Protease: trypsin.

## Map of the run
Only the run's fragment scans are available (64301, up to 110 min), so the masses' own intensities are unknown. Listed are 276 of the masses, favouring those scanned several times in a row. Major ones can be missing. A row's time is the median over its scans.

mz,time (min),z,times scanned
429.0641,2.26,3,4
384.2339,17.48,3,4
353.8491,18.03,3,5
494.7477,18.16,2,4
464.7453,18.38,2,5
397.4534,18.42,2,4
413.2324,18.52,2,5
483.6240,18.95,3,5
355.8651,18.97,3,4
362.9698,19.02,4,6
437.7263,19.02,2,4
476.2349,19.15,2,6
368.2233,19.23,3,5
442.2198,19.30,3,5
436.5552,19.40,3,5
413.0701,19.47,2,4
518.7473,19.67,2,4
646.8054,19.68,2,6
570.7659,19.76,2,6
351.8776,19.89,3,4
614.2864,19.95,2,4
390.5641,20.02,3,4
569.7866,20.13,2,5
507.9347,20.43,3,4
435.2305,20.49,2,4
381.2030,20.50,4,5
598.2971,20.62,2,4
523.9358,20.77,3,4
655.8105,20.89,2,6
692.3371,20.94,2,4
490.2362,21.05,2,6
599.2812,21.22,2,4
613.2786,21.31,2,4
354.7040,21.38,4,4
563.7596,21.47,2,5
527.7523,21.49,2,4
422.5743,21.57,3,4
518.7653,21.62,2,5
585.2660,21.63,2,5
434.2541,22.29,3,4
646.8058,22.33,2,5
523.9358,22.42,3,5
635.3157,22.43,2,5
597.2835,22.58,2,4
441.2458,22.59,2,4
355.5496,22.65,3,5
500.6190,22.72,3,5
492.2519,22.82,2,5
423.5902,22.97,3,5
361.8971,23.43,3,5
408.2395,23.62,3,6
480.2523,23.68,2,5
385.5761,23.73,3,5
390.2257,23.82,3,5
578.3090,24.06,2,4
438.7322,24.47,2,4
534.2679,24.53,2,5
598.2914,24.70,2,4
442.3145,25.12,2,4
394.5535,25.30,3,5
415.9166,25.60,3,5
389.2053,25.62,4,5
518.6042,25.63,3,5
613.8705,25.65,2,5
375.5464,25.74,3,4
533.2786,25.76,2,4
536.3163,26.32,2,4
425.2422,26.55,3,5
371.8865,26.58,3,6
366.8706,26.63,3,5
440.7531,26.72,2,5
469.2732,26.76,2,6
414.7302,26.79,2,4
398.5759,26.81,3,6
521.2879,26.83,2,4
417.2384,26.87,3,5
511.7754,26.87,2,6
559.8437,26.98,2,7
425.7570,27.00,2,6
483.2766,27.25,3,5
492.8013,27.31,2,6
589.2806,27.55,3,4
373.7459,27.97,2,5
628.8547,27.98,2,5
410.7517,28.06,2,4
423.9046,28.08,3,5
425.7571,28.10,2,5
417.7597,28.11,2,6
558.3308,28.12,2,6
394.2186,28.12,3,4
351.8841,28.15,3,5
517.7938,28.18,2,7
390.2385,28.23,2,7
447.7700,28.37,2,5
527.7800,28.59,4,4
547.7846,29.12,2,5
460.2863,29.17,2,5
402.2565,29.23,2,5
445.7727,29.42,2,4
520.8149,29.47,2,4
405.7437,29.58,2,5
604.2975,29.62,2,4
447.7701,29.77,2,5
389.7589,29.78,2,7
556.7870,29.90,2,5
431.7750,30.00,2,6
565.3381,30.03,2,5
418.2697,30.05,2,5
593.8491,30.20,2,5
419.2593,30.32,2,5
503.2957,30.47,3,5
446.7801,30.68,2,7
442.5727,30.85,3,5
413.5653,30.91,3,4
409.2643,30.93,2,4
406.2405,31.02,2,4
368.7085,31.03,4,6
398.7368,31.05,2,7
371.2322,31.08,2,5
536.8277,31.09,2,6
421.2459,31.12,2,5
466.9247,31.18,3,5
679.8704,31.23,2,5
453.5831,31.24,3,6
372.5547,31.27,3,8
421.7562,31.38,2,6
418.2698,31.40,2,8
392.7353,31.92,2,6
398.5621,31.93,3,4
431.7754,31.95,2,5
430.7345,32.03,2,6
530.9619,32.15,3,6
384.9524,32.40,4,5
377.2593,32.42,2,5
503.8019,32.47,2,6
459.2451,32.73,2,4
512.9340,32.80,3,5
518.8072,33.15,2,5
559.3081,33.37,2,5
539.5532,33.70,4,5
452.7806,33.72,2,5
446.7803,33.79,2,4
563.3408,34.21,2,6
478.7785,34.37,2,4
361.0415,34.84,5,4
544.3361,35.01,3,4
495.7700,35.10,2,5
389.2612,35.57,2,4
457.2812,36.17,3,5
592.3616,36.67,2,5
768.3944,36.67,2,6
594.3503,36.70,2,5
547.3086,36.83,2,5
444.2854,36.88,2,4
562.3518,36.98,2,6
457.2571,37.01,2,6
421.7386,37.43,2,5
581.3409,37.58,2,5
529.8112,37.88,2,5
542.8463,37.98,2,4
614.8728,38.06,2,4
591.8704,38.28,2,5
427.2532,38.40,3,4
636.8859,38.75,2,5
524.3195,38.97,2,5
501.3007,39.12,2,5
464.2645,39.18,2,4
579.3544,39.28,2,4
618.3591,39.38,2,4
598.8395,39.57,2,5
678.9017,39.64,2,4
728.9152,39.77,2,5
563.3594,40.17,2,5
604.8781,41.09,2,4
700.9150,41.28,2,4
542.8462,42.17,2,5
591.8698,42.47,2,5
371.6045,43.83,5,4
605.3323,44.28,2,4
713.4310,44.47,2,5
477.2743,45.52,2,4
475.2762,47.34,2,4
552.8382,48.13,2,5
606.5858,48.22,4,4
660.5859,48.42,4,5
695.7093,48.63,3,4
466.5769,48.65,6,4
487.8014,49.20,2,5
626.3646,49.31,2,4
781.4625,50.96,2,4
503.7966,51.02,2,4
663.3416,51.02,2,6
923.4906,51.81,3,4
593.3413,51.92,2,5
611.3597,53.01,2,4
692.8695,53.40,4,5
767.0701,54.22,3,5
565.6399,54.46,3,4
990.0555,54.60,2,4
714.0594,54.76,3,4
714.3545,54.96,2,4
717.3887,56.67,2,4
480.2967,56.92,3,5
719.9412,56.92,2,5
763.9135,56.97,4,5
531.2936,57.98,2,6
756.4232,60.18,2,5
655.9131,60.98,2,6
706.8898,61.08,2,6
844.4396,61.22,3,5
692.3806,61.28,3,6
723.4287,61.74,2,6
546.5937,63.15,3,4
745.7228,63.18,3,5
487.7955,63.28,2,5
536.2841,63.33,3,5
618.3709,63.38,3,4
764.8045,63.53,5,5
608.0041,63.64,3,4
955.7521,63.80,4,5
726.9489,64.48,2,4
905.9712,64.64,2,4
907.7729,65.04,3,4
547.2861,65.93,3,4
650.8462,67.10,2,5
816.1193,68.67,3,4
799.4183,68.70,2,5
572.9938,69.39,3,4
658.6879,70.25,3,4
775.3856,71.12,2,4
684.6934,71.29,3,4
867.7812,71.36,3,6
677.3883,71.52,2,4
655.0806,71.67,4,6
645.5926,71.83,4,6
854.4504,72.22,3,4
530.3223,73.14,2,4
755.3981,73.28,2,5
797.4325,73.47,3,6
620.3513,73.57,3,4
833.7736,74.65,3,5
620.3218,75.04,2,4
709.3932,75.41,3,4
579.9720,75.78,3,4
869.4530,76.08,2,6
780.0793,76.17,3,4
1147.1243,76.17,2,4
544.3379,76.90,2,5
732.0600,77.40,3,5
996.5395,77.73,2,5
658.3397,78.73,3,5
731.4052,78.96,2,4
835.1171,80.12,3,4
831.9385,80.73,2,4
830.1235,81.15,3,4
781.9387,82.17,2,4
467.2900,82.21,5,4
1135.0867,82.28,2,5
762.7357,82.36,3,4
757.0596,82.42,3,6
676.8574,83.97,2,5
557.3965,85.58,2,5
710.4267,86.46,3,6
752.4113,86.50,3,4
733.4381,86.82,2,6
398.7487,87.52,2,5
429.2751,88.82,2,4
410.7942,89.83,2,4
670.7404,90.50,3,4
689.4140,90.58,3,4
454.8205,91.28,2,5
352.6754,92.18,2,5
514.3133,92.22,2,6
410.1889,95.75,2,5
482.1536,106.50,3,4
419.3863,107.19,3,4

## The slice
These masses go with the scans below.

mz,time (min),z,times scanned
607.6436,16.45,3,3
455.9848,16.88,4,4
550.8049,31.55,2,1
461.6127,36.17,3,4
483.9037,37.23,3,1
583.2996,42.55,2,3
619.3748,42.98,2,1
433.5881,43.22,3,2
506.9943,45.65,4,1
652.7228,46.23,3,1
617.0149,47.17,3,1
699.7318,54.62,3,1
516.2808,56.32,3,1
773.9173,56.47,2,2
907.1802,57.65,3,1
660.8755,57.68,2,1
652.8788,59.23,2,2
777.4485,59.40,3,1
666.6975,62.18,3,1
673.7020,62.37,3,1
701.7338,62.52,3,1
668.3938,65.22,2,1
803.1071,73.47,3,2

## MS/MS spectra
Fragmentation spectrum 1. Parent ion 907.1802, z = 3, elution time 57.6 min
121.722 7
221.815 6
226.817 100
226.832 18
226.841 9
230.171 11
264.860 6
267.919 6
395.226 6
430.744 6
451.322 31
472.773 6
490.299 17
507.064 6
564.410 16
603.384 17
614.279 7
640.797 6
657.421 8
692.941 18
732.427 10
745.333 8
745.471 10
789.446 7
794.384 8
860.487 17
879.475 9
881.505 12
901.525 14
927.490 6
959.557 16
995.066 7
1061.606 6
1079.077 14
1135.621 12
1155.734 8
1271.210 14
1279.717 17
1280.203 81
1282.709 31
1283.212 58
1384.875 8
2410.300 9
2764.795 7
Annotation: 451.322 (y1+), 692.941 (y7++), 860.487 (b6+), 490.299 (b2+), 603.384 (b3+), 959.557 (b7+), 564.410 (y2+), 732.427 (b4+), 1384.875 (y7+), 657.421 (y6++), 789.446 (b5+)
Interpretation: [+304.2071]-GQIEGAVSSSDASTEK[+304.2071]LK[+304.2071], high

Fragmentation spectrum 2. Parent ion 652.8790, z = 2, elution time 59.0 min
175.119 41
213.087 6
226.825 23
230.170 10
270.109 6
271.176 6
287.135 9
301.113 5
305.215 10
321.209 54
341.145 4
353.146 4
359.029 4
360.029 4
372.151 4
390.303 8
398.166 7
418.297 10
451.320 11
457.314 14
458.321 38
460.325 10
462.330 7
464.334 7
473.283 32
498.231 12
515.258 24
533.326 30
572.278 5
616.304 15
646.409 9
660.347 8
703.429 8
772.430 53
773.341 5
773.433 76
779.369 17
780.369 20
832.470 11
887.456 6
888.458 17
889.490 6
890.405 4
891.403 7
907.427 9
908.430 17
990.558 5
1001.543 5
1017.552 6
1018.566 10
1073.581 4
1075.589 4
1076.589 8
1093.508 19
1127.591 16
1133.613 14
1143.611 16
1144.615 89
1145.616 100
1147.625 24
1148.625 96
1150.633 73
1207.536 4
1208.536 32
Annotation: 772.430 (y7+), 175.119 (y1+), 473.283 (y4+), 533.326 (b2+), 832.470 (b5+), 418.297 (b1+), 305.215 (intact tag), 646.409 (b3+), 390.303 (a1+), 703.429 (b4+), 887.456 (y8+), 1017.552 (b7+), 271.176 (y2-NH3+), 889.490 (b6+)
Interpretation: [+304.2071]-IDIGEGQIR, high

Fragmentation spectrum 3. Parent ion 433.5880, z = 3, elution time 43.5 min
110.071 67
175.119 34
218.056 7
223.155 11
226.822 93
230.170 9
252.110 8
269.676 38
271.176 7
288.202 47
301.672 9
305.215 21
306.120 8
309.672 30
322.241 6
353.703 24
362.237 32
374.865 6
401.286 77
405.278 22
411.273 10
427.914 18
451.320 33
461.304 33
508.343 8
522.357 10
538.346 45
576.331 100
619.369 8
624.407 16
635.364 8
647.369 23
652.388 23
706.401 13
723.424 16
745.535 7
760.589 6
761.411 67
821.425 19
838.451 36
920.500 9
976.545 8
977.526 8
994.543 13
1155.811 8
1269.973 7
Annotation: 576.331 (b3+), 401.286 (y3+), 761.411 (b5+), 110.071 (imm. H), 288.202 (y2+), 538.346 (y4+), 269.676 (y4++), 838.451 (y7+), 175.119 (y1+), 461.304 (b2+), 362.237 (b1+), 353.703 (y6-NH3++), 652.388 (y5+), 647.369 (b4+), 305.215 (intact tag), 821.425 (y7-NH3+), 427.914 (precursor-NH3+++), 723.424 (y6+), 706.401 (y6-NH3+), 920.500 (y8-NH3+), 635.364 (y5-NH3+), 252.110 (NH internal), 619.369 (a4+), 271.176 (y2-NH3+)
Interpretation: [+304.2071]-GVN[+0.9840]ANHIIR, high

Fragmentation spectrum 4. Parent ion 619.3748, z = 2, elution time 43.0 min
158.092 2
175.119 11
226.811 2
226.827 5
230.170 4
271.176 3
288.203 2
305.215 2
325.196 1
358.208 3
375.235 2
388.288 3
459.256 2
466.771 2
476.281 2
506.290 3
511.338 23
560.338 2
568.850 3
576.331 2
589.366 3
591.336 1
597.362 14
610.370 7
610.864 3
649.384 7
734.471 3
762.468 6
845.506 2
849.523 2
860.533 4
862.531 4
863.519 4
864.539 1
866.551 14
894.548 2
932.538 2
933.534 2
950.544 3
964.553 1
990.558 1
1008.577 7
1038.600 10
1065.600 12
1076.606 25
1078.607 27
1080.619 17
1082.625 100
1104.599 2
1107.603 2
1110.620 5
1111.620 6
Annotation: 511.338 (y6++), 175.119 (y1+), 610.370 (precursor-H2O++), 649.384 (b3+), 762.468 (b4+), 863.519 (b5+), 950.544 (b6+), 610.864 (precursor-NH3++), 358.208 (y3-NH3+), 271.176 (y2-NH3+), 589.366 (y5+), 568.850 (y7++), 734.471 (a4+), 158.092 (y1-NH3+), 305.215 (intact tag), 476.281 (y4+), 288.203 (y2+), 933.534 (b6-H2O+ iso1), 375.235 (y3+), 466.771 (b6-H2O++), 932.538 (b6-H2O+), 560.338 (y7-NH3++), 459.256 (y4-NH3+), 845.506 (b5-H2O+)
Interpretation: TDK[+304.2071]LTSLR, high

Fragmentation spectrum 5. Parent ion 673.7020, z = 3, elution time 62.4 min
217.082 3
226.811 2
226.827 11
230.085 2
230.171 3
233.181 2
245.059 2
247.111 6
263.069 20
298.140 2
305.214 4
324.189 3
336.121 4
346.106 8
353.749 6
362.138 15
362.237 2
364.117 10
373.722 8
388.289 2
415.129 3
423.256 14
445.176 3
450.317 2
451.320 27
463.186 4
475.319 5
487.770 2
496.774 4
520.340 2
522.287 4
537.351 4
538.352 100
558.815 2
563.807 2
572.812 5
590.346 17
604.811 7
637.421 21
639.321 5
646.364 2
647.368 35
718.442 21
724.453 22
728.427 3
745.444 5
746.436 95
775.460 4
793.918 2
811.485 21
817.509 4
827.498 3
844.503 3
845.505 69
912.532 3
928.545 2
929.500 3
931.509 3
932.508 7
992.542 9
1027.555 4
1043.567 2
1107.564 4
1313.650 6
Annotation: 538.352 (y2+), 746.436 (b5+), 845.505 (b6+), 647.368 (b4+), 451.320 (y1+), 724.453 (y4+), 637.421 (y3+), 811.485 (y5+), 718.442 (a5+), 263.069 (M[+15.9949]D internal), 590.346 (b3+), 362.138 (VM[+15.9949]D internal), 364.117 (M[+15.9949]DT internal), 992.542 (b7+), 346.106 (M[+15.9949]DT-H2O internal), 247.111 (VM[+15.9949] internal), 475.319 (b2+), 305.214 (intact tag), 1107.564 (b8+), 1027.555 (y7+), 817.509 (a6+), 463.186 (VM[+15.9949]DT internal), 912.532 (y6+), 827.498 (b6-H2O+), 217.082 (DT internal), 728.427 (b5-H2O+), 1043.567 (b8-CH4SO+), 928.545 (b7-CH4SO+), 362.237 (b1+), 520.340 (y2-H2O+)
Interpretation: [+304.2071]-GLDGVVM[+15.9949]DTSSVSK[+304.2071], high

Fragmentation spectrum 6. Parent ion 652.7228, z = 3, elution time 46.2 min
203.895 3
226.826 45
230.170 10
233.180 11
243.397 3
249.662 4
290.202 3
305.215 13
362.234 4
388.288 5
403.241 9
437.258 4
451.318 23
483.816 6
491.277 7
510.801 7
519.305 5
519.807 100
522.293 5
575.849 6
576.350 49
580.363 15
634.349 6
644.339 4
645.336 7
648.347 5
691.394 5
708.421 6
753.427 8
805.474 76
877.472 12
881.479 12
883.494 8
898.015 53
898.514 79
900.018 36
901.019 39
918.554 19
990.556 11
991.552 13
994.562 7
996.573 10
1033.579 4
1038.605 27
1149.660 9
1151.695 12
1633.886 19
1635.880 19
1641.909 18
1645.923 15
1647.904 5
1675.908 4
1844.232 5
Annotation: 519.807 (b4++), 805.474 (y4+), 576.350 (b5++), 1038.605 (b4+), 451.318 (y1+), 918.554 (y5+), 580.363 (y2+), 305.215 (intact tag), 1151.695 (b5+), 403.241 (y4++), 753.427 (b8++), 510.801 (b4-H2O++), 491.277 (b2+), 708.421 (y3+), 691.394 (y3-NH3+), 362.234 (b1+), 1033.579 (y6+)
Interpretation: [+304.2071]-GEK[+304.2071]DIPQEK[+304.2071], high

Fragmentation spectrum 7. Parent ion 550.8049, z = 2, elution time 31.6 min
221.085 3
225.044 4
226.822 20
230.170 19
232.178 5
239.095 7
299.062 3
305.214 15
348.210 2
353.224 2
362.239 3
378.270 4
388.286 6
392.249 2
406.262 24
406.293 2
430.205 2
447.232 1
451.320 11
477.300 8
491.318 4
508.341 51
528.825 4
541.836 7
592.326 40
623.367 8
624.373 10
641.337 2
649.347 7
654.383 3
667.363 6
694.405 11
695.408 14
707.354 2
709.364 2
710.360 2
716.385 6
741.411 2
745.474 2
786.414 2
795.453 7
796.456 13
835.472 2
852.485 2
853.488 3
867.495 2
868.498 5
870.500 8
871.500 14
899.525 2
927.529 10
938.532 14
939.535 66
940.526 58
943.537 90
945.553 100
Annotation: 305.214 (intact tag), 491.318 (b2+), 654.383 (b3+), 392.249 (b1+), 709.364 (y6+), 430.205 (y4-NH3+), 741.411 (b4+), 447.232 (y4+)
Interpretation: [+304.2071]-SVYSGQR, fairly high

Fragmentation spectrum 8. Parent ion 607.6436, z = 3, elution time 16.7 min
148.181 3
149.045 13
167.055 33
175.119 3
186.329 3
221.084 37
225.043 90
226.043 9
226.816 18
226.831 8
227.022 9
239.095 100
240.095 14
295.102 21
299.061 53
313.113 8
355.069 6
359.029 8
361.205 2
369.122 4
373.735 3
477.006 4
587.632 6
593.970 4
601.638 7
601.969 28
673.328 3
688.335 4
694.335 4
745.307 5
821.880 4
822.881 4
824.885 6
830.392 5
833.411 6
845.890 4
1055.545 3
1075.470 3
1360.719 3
Annotation: 601.969 (precursor-NH3+++), 601.638 (precursor-H2O+++), 694.335 (y10++), 688.335 (y5+), 373.735 (b3++), 1075.470 (y8+), 175.119 (y1+)
Interpretation: [+304.2071]-ERREEEEQQQR, fairly high

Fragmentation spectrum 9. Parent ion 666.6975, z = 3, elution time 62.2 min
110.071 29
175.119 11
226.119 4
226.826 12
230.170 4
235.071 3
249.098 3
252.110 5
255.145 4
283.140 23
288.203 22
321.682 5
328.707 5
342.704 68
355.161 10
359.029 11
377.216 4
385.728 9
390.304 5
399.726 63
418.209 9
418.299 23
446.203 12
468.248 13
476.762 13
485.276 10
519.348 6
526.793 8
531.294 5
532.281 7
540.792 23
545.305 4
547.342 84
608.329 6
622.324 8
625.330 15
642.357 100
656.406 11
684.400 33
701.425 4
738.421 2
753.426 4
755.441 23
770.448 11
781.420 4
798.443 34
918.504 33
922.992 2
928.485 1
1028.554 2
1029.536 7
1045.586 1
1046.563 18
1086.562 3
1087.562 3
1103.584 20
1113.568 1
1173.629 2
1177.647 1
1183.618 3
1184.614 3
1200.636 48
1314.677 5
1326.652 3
Annotation: 642.357 (y5+), 547.342 (b2+), 342.704 (b3++), 399.726 (b4++), 1200.636 (y10+), 798.443 (b4+), 684.400 (b3+), 918.504 (y7+), 110.071 (imm. H), 283.140 (PGQ internal), 540.792 (b7++), 418.299 (b1+), 755.441 (y6+), 288.203 (y2+), 1103.584 (y9+), 1046.563 (y8+), 625.330 (y5-NH3+), 468.248 (b6-NH3++), 476.762 (b6++), 446.203 (PGQY internal), 770.448 (a4+), 656.406 (a3+), 175.119 (y1+), 355.161 (PQE internal), 622.324 (b8++), 532.281 (b7-NH3++), 1029.536 (y8-NH3+), 519.348 (a2+), 390.304 (a1+), 252.110 (HN internal), 321.682 (y5++), 1314.677 (y11+), 545.305 (y4+), 226.119 (PQ internal), 781.420 (b4-NH3+), 1184.614 (y10-NH3+ iso1), 1087.562 (y9-NH3+ iso1), 1183.618 (y10-NH3+), 1086.562 (y9-NH3+), 738.421 (y6-NH3+), 1028.554 (y8-H2O+)
Interpretation: [+304.2071]-LEHNPGQYIPQELR, high

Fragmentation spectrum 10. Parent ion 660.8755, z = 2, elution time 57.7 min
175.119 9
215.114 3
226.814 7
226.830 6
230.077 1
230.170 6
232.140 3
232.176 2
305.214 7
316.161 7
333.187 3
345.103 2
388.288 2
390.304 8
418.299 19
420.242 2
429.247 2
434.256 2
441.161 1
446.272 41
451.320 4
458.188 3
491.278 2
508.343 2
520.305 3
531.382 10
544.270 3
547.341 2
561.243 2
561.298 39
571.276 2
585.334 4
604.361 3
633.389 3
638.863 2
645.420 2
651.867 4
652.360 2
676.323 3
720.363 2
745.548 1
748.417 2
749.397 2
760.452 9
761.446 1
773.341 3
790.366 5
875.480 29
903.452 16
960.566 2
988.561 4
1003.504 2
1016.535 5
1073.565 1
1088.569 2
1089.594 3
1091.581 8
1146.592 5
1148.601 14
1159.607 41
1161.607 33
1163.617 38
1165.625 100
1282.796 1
Annotation: 446.272 (y4+), 561.298 (y5+), 875.480 (b5+), 418.299 (b1+), 903.452 (y8+), 531.382 (b2+), 760.452 (b4+), 175.119 (y1+), 390.304 (a1+), 316.161 (y3-NH3+), 305.214 (intact tag), 790.366 (y7+), 651.867 (precursor-H2O++), 988.561 (b6+), 215.114 (y2-NH3+), 333.187 (y3+), 458.188 (INDD internal), 773.341 (y7-NH3+), 232.140 (y2+), 676.323 (y6+), 544.270 (y5-NH3+), 345.103 (NDD internal), 645.420 (b3+), 960.566 (a6+), 652.360 (precursor-NH3++), 429.247 (y4-NH3+), 230.077 (ND internal)
Interpretation: [+304.2071]-IINDDITGR, high

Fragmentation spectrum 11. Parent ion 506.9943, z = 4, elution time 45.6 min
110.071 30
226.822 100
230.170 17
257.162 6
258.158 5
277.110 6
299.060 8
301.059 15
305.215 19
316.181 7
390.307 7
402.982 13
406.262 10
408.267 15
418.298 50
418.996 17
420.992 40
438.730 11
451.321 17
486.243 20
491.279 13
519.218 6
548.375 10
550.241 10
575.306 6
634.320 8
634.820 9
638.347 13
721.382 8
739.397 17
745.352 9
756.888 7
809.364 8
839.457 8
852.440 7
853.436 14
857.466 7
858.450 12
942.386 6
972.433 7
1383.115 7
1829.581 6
Annotation: 110.071 (imm. H), 486.243 (y4-CH4SO+), 305.215 (intact tag), 739.397 (b4+), 491.279 (b2+), 638.347 (b3+), 858.450 (b5-H2O+), 438.730 (b5++), 406.262 (a1+), 550.241 (y4+), 634.820 (b8++ iso1), 721.382 (b4-H2O+), 634.320 (b8++), 809.364 (y7-CH4SO+), 972.433 (y8-CH4SO+), 258.158 (y2-CH4SO+)
Interpretation: [+304.2071]-EGFTHIYDAHNNM[+15.9949]R, fairly high

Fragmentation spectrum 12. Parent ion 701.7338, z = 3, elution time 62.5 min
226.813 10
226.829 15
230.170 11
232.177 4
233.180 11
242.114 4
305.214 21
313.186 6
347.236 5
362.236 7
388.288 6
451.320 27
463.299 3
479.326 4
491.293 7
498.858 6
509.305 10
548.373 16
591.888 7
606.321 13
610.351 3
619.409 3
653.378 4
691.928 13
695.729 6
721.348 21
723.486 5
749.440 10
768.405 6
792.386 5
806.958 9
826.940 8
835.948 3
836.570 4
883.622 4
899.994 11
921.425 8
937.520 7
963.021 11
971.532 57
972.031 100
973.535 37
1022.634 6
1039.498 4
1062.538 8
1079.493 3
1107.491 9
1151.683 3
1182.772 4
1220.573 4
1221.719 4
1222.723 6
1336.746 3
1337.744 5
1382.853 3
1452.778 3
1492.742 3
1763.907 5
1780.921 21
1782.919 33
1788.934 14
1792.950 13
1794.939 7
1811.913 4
Annotation: 451.320 (y1+), 305.214 (intact tag), 721.348 (b3+), 691.928 (y7++), 606.321 (b2+), 749.440 (y8++), 806.958 (y9++), 1107.491 (b7+), 826.940 (b9++), 921.425 (b5+), 491.293 (b1+), 591.888 (y5++), 695.729 (precursor-H2O+++), 498.858 (y3++), 792.386 (b4+), 1220.573 (b8+), 1182.772 (y5+), 883.622 (y2+), 463.299 (a1+), 1382.853 (y7+), 1079.493 (a7+)
Interpretation: [+304.2071]-WDDAEGELK[+304.2071]K[+304.2071], high

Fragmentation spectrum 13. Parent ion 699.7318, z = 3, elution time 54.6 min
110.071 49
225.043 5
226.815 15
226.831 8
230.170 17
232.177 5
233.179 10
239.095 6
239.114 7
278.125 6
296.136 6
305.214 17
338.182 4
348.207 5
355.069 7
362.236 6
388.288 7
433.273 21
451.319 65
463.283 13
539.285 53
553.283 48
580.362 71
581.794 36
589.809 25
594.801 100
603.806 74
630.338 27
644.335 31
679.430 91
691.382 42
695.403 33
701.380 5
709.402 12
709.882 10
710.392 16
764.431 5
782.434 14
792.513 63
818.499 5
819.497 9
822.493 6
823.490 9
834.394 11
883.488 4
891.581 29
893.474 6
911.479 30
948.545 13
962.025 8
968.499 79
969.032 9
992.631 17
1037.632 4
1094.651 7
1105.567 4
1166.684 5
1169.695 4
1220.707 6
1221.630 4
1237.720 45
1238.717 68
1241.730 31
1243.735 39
Annotation: 594.801 (b8-H2O++), 679.430 (y3+), 968.499 (b6+), 603.806 (b8++), 580.362 (y2+), 451.319 (y1+), 792.513 (y4+), 110.071 (imm. H), 553.283 (b7++), 695.403 (b3+), 644.335 (b9-H2O++), 911.479 (b5+), 891.581 (y5+), 433.273 (b1+), 305.214 (intact tag), 992.631 (y6+), 782.434 (b4+), 709.882 (b10++), 239.114 (HT internal), 296.136 (GHT internal), 893.474 (b5-H2O+), 278.125 (GHT-H2O internal), 764.431 (b4-H2O+), 883.488 (a5+), 1105.567 (b7+), 338.182 (HTV internal)
Interpretation: [+304.2071]-QYVSEGHTVIVEK[+304.2071], high

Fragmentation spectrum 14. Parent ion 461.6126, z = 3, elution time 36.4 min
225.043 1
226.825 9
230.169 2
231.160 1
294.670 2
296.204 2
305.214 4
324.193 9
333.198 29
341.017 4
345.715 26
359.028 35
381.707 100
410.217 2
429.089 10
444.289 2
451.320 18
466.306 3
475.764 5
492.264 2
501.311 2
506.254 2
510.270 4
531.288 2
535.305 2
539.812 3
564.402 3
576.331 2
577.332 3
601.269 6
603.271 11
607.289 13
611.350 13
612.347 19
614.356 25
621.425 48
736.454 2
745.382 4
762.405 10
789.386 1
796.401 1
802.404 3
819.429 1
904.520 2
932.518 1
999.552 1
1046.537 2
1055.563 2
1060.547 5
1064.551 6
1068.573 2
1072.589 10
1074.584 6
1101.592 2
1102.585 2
Annotation: 381.707 (b4++), 621.425 (y3+), 451.320 (y1+), 762.405 (b4+), 324.193 (b3++), 305.214 (intact tag), 745.382 (b4-NH3+), 564.402 (y2+), 802.404 (b5-NH3+), 410.217 (b5++), 501.311 (b2-NH3+), 736.454 (y4+), 904.520 (a6+), 932.518 (b6+), 231.160 (b1++), 819.429 (b5+)
Interpretation: [+304.2071]-RGEN[+0.9840]GLK[+304.2071], high

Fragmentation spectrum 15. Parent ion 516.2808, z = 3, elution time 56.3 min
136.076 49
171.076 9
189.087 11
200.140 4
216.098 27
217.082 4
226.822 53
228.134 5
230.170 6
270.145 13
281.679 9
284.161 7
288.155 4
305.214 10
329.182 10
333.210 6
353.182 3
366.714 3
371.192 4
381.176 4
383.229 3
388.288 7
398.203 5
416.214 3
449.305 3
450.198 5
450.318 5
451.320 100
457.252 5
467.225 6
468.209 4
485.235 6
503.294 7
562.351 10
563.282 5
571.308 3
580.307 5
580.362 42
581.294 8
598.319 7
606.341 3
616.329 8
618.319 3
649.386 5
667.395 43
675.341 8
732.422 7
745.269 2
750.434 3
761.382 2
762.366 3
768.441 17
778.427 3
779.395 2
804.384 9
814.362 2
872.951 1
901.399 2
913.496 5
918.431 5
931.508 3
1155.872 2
Annotation: 451.320 (y1+), 136.076 (imm. Y), 667.395 (y3+), 580.362 (y2+), 216.098 (b2+), 768.441 (y4+), 270.145 (LSS-H2O internal), 189.087 (TS internal), 562.351 (y2-H2O+), 305.214 (intact tag), 329.182 (b3+), 171.076 (TS-H2O internal), 281.679 (y2-H2O++), 616.329 (b6+), 598.319 (b6-H2O+), 485.235 (b5-H2O+), 649.386 (y3-H2O+), 228.134 (NL internal), 457.252 (y5-H2O++), 913.496 (y5-H2O+), 398.203 (b4-H2O+), 217.082 (SE internal), 200.140 (NL-CO internal), 288.155 (LSS internal), 416.214 (b4+), 750.434 (y4-H2O+), 762.366 (b7-NH3+), 931.508 (y5+), 779.395 (b7+), 761.382 (b7-H2O+)
Interpretation: TNLSSLYTSEK[+304.2071], high

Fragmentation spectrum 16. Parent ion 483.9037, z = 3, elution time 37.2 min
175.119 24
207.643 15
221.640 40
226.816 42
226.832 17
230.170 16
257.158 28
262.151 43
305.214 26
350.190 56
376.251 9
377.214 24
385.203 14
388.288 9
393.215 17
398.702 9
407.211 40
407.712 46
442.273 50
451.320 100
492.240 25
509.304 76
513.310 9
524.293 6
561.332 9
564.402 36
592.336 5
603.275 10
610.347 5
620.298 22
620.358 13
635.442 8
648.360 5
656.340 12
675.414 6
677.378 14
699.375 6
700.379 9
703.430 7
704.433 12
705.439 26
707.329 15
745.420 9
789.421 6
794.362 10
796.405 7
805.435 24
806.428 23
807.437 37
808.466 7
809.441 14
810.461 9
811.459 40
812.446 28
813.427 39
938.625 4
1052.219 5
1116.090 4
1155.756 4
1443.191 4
Annotation: 509.304 (b2+), 305.214 (intact tag), 492.240 (y4+), 377.214 (y3+), 175.119 (y1+), 620.298 (y5+), 707.329 (y6+), 656.340 (b3+), 794.362 (y7+), 603.275 (y5-NH3+), 592.336 (b3-CH4SO+)
Interpretation: [+304.2071]-FGM[+15.9949]SSQDTTR, high

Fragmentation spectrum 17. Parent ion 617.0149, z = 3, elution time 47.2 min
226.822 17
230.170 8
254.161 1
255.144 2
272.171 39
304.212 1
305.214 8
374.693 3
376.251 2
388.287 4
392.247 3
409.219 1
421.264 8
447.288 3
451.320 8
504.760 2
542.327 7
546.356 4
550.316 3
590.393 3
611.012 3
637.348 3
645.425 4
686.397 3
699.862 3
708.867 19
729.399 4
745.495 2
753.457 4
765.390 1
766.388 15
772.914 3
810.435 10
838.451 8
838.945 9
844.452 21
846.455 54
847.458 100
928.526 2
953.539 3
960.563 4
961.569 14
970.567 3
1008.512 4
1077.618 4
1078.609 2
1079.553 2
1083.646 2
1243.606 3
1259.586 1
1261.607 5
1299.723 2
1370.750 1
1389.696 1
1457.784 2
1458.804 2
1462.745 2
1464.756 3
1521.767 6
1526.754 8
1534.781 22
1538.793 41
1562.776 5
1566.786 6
Annotation: 766.388 (b5+), 421.264 (y4++), 451.320 (y1+), 305.214 (intact tag), 542.327 (y6++), 729.399 (y10++), 753.457 (y3-NH3+), 1008.512 (b7+), 699.862 (b10++), 550.316 (b3+), 392.247 (b1+), 637.348 (b4+), 590.393 (y2-NH3+), 611.012 (precursor-H2O+++), 970.567 (y5+), 953.539 (y5-NH3+), 1079.553 (b8+), 1083.646 (y6+), 1299.723 (y8+), 1457.784 (y10+), 304.212 (y2++), 1370.750 (y9+)
Interpretation: [+304.2071]-SSASEIEAYRK[+304.2071], high

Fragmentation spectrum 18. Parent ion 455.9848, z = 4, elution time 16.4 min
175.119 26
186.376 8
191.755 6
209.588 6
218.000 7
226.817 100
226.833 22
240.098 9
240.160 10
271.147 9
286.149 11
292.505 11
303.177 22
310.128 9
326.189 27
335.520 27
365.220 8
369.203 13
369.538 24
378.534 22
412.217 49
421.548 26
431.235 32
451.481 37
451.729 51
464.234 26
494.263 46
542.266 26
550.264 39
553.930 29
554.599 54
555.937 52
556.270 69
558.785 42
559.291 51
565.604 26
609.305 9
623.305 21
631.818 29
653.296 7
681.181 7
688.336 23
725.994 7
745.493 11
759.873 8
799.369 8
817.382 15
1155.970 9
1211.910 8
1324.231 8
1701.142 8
Annotation: 559.291 (y4+), 451.729 (precursor-NH3++++), 494.263 (b5-NH3++), 558.785 (b6-NH3++), 451.481 (precursor-H2O++++), 431.235 (y3+), 631.818 (b7++), 335.520 (b5+++), 464.234 (b8+++), 421.548 (b7+++), 542.266 (y4-NH3+), 175.119 (y1+), 688.336 (y5+), 378.534 (b6+++), 303.177 (y2+), 623.305 (b7-NH3++), 817.382 (y6+), 286.149 (y2-NH3+), 292.505 (b4+++), 365.220 (b3-NH3++), 799.369 (y6-H2O+), 759.873 (b9++)
Interpretation: [+304.2071]-ERREEEEQQQR, high

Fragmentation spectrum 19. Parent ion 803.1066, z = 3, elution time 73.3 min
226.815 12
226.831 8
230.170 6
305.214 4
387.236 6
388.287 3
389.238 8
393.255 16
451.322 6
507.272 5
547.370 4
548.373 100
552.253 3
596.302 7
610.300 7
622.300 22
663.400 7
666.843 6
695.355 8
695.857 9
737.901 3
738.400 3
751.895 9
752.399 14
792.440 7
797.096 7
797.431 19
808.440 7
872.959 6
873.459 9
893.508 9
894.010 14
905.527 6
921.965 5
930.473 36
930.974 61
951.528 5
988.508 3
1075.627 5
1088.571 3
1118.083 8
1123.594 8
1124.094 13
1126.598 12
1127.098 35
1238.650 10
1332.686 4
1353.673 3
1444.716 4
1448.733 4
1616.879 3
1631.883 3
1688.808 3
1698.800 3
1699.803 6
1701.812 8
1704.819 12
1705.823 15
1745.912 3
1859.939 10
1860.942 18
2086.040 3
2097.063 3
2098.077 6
Annotation: 548.373 (y2+), 930.974 (b14++ iso1), 930.473 (b14++), 622.300 (b3+), 797.431 (precursor-NH3+++), 1860.942 (b14+ iso1), 894.010 (y13++ iso1), 752.399 (b11++ iso1), 1859.939 (b14+), 893.508 (y13++), 751.895 (b11++), 695.857 (b10++ iso1), 873.459 (b13++ iso1), 695.355 (b10++), 797.096 (precursor-H2O+++), 663.400 (y3+), 610.300 (b8++), 808.440 (b12++), 792.440 (y4+), 872.959 (b13++), 451.322 (y1+), 666.843 (b9++), 905.527 (y5+), 507.272 (b2+), 1075.627 (y7+), 921.965 (b14-NH3++), 305.214 (intact tag), 1332.686 (b9+), 552.253 (b7-NH3++)
Interpretation: [+304.2071]-SDDNRNNVIGLLEDPK[+304.2071], high

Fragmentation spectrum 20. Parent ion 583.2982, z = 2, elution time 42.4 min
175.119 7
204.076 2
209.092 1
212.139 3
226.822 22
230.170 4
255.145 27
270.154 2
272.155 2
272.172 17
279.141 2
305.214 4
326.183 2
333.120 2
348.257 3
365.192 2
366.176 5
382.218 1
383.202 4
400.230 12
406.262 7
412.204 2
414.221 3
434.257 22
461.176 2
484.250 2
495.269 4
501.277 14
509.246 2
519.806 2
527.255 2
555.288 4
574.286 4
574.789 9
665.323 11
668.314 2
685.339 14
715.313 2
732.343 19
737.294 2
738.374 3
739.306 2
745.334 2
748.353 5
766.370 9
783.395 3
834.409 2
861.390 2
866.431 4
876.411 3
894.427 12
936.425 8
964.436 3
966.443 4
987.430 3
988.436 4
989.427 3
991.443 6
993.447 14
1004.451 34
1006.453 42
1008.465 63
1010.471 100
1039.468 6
Annotation: -
Interpretation: not identified

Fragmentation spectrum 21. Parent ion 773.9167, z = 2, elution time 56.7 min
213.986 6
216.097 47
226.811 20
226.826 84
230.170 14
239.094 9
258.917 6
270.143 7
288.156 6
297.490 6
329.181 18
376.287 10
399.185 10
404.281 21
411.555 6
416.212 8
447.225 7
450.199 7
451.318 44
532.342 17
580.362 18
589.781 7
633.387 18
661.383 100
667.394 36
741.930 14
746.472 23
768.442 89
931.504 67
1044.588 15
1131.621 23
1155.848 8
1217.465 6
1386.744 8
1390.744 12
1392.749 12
The same neutral mass as scan 15, in a different charge state and at about the same time. Recurring here: that scan's b2+, b3+, b4+, y1+, y2+, y3+, y4+ and y5+.
Annotation: 768.442 (y4+), 931.504 (y5+), 216.097 (b2+), 451.318 (y1+), 667.394 (y3+), 1131.621 (y7+), 580.362 (y2+), 329.181 (b3+), 1044.588 (y6+), 399.185 (b4-NH3+), 416.212 (b4+), 270.143 (LSS-H2O internal), 288.156 (LSS internal)
Interpretation: TNLSSLYTSEK[+304.2071], high

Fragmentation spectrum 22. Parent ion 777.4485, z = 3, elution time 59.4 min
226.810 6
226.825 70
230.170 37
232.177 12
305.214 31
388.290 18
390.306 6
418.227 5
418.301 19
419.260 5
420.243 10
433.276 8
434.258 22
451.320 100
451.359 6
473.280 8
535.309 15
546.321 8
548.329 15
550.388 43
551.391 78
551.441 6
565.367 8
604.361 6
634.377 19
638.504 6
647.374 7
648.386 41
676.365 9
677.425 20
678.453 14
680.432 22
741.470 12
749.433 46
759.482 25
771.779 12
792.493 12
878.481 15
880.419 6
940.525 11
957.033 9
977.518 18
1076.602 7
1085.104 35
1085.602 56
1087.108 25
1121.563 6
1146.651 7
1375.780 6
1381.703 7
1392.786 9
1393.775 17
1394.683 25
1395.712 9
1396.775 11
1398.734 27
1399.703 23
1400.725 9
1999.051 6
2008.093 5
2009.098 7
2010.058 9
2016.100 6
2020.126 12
Annotation: 451.320 (y1+), 305.214 (intact tag), 677.425 (y6++), 634.377 (b3+), 418.301 (b1+), 977.518 (b6+), 678.453 (y3+), 771.779 (precursor-NH3+++), 792.493 (y4+), 940.525 (b11++), 957.033 (y11++), 565.367 (y2+), 390.306 (a1+)
Interpretation: [+304.2071]-ITDVEDEK[+304.2071]NLNK[+304.2071], high

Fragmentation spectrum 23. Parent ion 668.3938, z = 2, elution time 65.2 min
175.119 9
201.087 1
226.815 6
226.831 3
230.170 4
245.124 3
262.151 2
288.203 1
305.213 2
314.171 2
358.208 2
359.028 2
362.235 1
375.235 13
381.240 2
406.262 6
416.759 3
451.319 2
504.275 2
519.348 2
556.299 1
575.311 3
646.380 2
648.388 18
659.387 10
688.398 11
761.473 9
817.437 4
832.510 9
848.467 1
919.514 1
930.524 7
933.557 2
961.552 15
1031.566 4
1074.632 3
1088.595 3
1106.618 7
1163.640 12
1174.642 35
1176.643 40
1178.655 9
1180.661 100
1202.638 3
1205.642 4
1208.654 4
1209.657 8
Annotation: 648.388 (b3+), 961.552 (b6+), 375.235 (y3+), 688.398 (y6+), 659.387 (precursor-H2O++), 175.119 (y1+), 832.510 (b5+), 761.473 (b4+), 930.524 (y8+), 406.262 (b1+), 817.437 (y7+), 245.124 (y2-NH3+), 575.311 (y5+), 1074.632 (b7+), 519.348 (b2+), 305.213 (intact tag), 358.208 (y3-NH3+), 314.171 (EIA internal), 262.151 (y2+), 933.557 (a6+), 504.275 (y4+)
Interpretation: [+304.2071]-TLEIAEISR, high

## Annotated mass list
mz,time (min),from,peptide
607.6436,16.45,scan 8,[+304.2071]-ERREEEEQQQR
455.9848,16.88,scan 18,[+304.2071]-ERREEEEQQQR
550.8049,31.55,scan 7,[+304.2071]-SVYSGQR
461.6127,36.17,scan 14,[+304.2071]-RGEN[+0.9840]GLK[+304.2071]
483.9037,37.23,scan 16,[+304.2071]-FGM[+15.9949]SSQDTTR
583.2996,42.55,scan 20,unknown
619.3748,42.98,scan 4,TDK[+304.2071]LTSLR
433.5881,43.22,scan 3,[+304.2071]-GVN[+0.9840]ANHIIR
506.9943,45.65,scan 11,[+304.2071]-EGFTHIYDAHNNM[+15.9949]R
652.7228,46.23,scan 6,[+304.2071]-GEK[+304.2071]DIPQEK[+304.2071]
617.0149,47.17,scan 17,[+304.2071]-SSASEIEAYRK[+304.2071]
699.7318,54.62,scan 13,[+304.2071]-QYVSEGHTVIVEK[+304.2071]
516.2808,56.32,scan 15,TNLSSLYTSEK[+304.2071]
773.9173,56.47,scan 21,TNLSSLYTSEK[+304.2071]
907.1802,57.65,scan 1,[+304.2071]-GQIEGAVSSSDASTEK[+304.2071]LK[+304.2071]
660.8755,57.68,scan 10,[+304.2071]-IINDDITGR
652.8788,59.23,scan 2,[+304.2071]-IDIGEGQIR
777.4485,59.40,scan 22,[+304.2071]-ITDVEDEK[+304.2071]NLNK[+304.2071]
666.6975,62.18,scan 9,[+304.2071]-LEHNPGQYIPQELR
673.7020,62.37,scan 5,[+304.2071]-GLDGVVM[+15.9949]DTSSVSK[+304.2071]
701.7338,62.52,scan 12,[+304.2071]-WDDAEGELK[+304.2071]K[+304.2071]
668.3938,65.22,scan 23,[+304.2071]-TLEIAEISR
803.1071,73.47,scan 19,[+304.2071]-SDDNRNNVIGLLEDPK[+304.2071]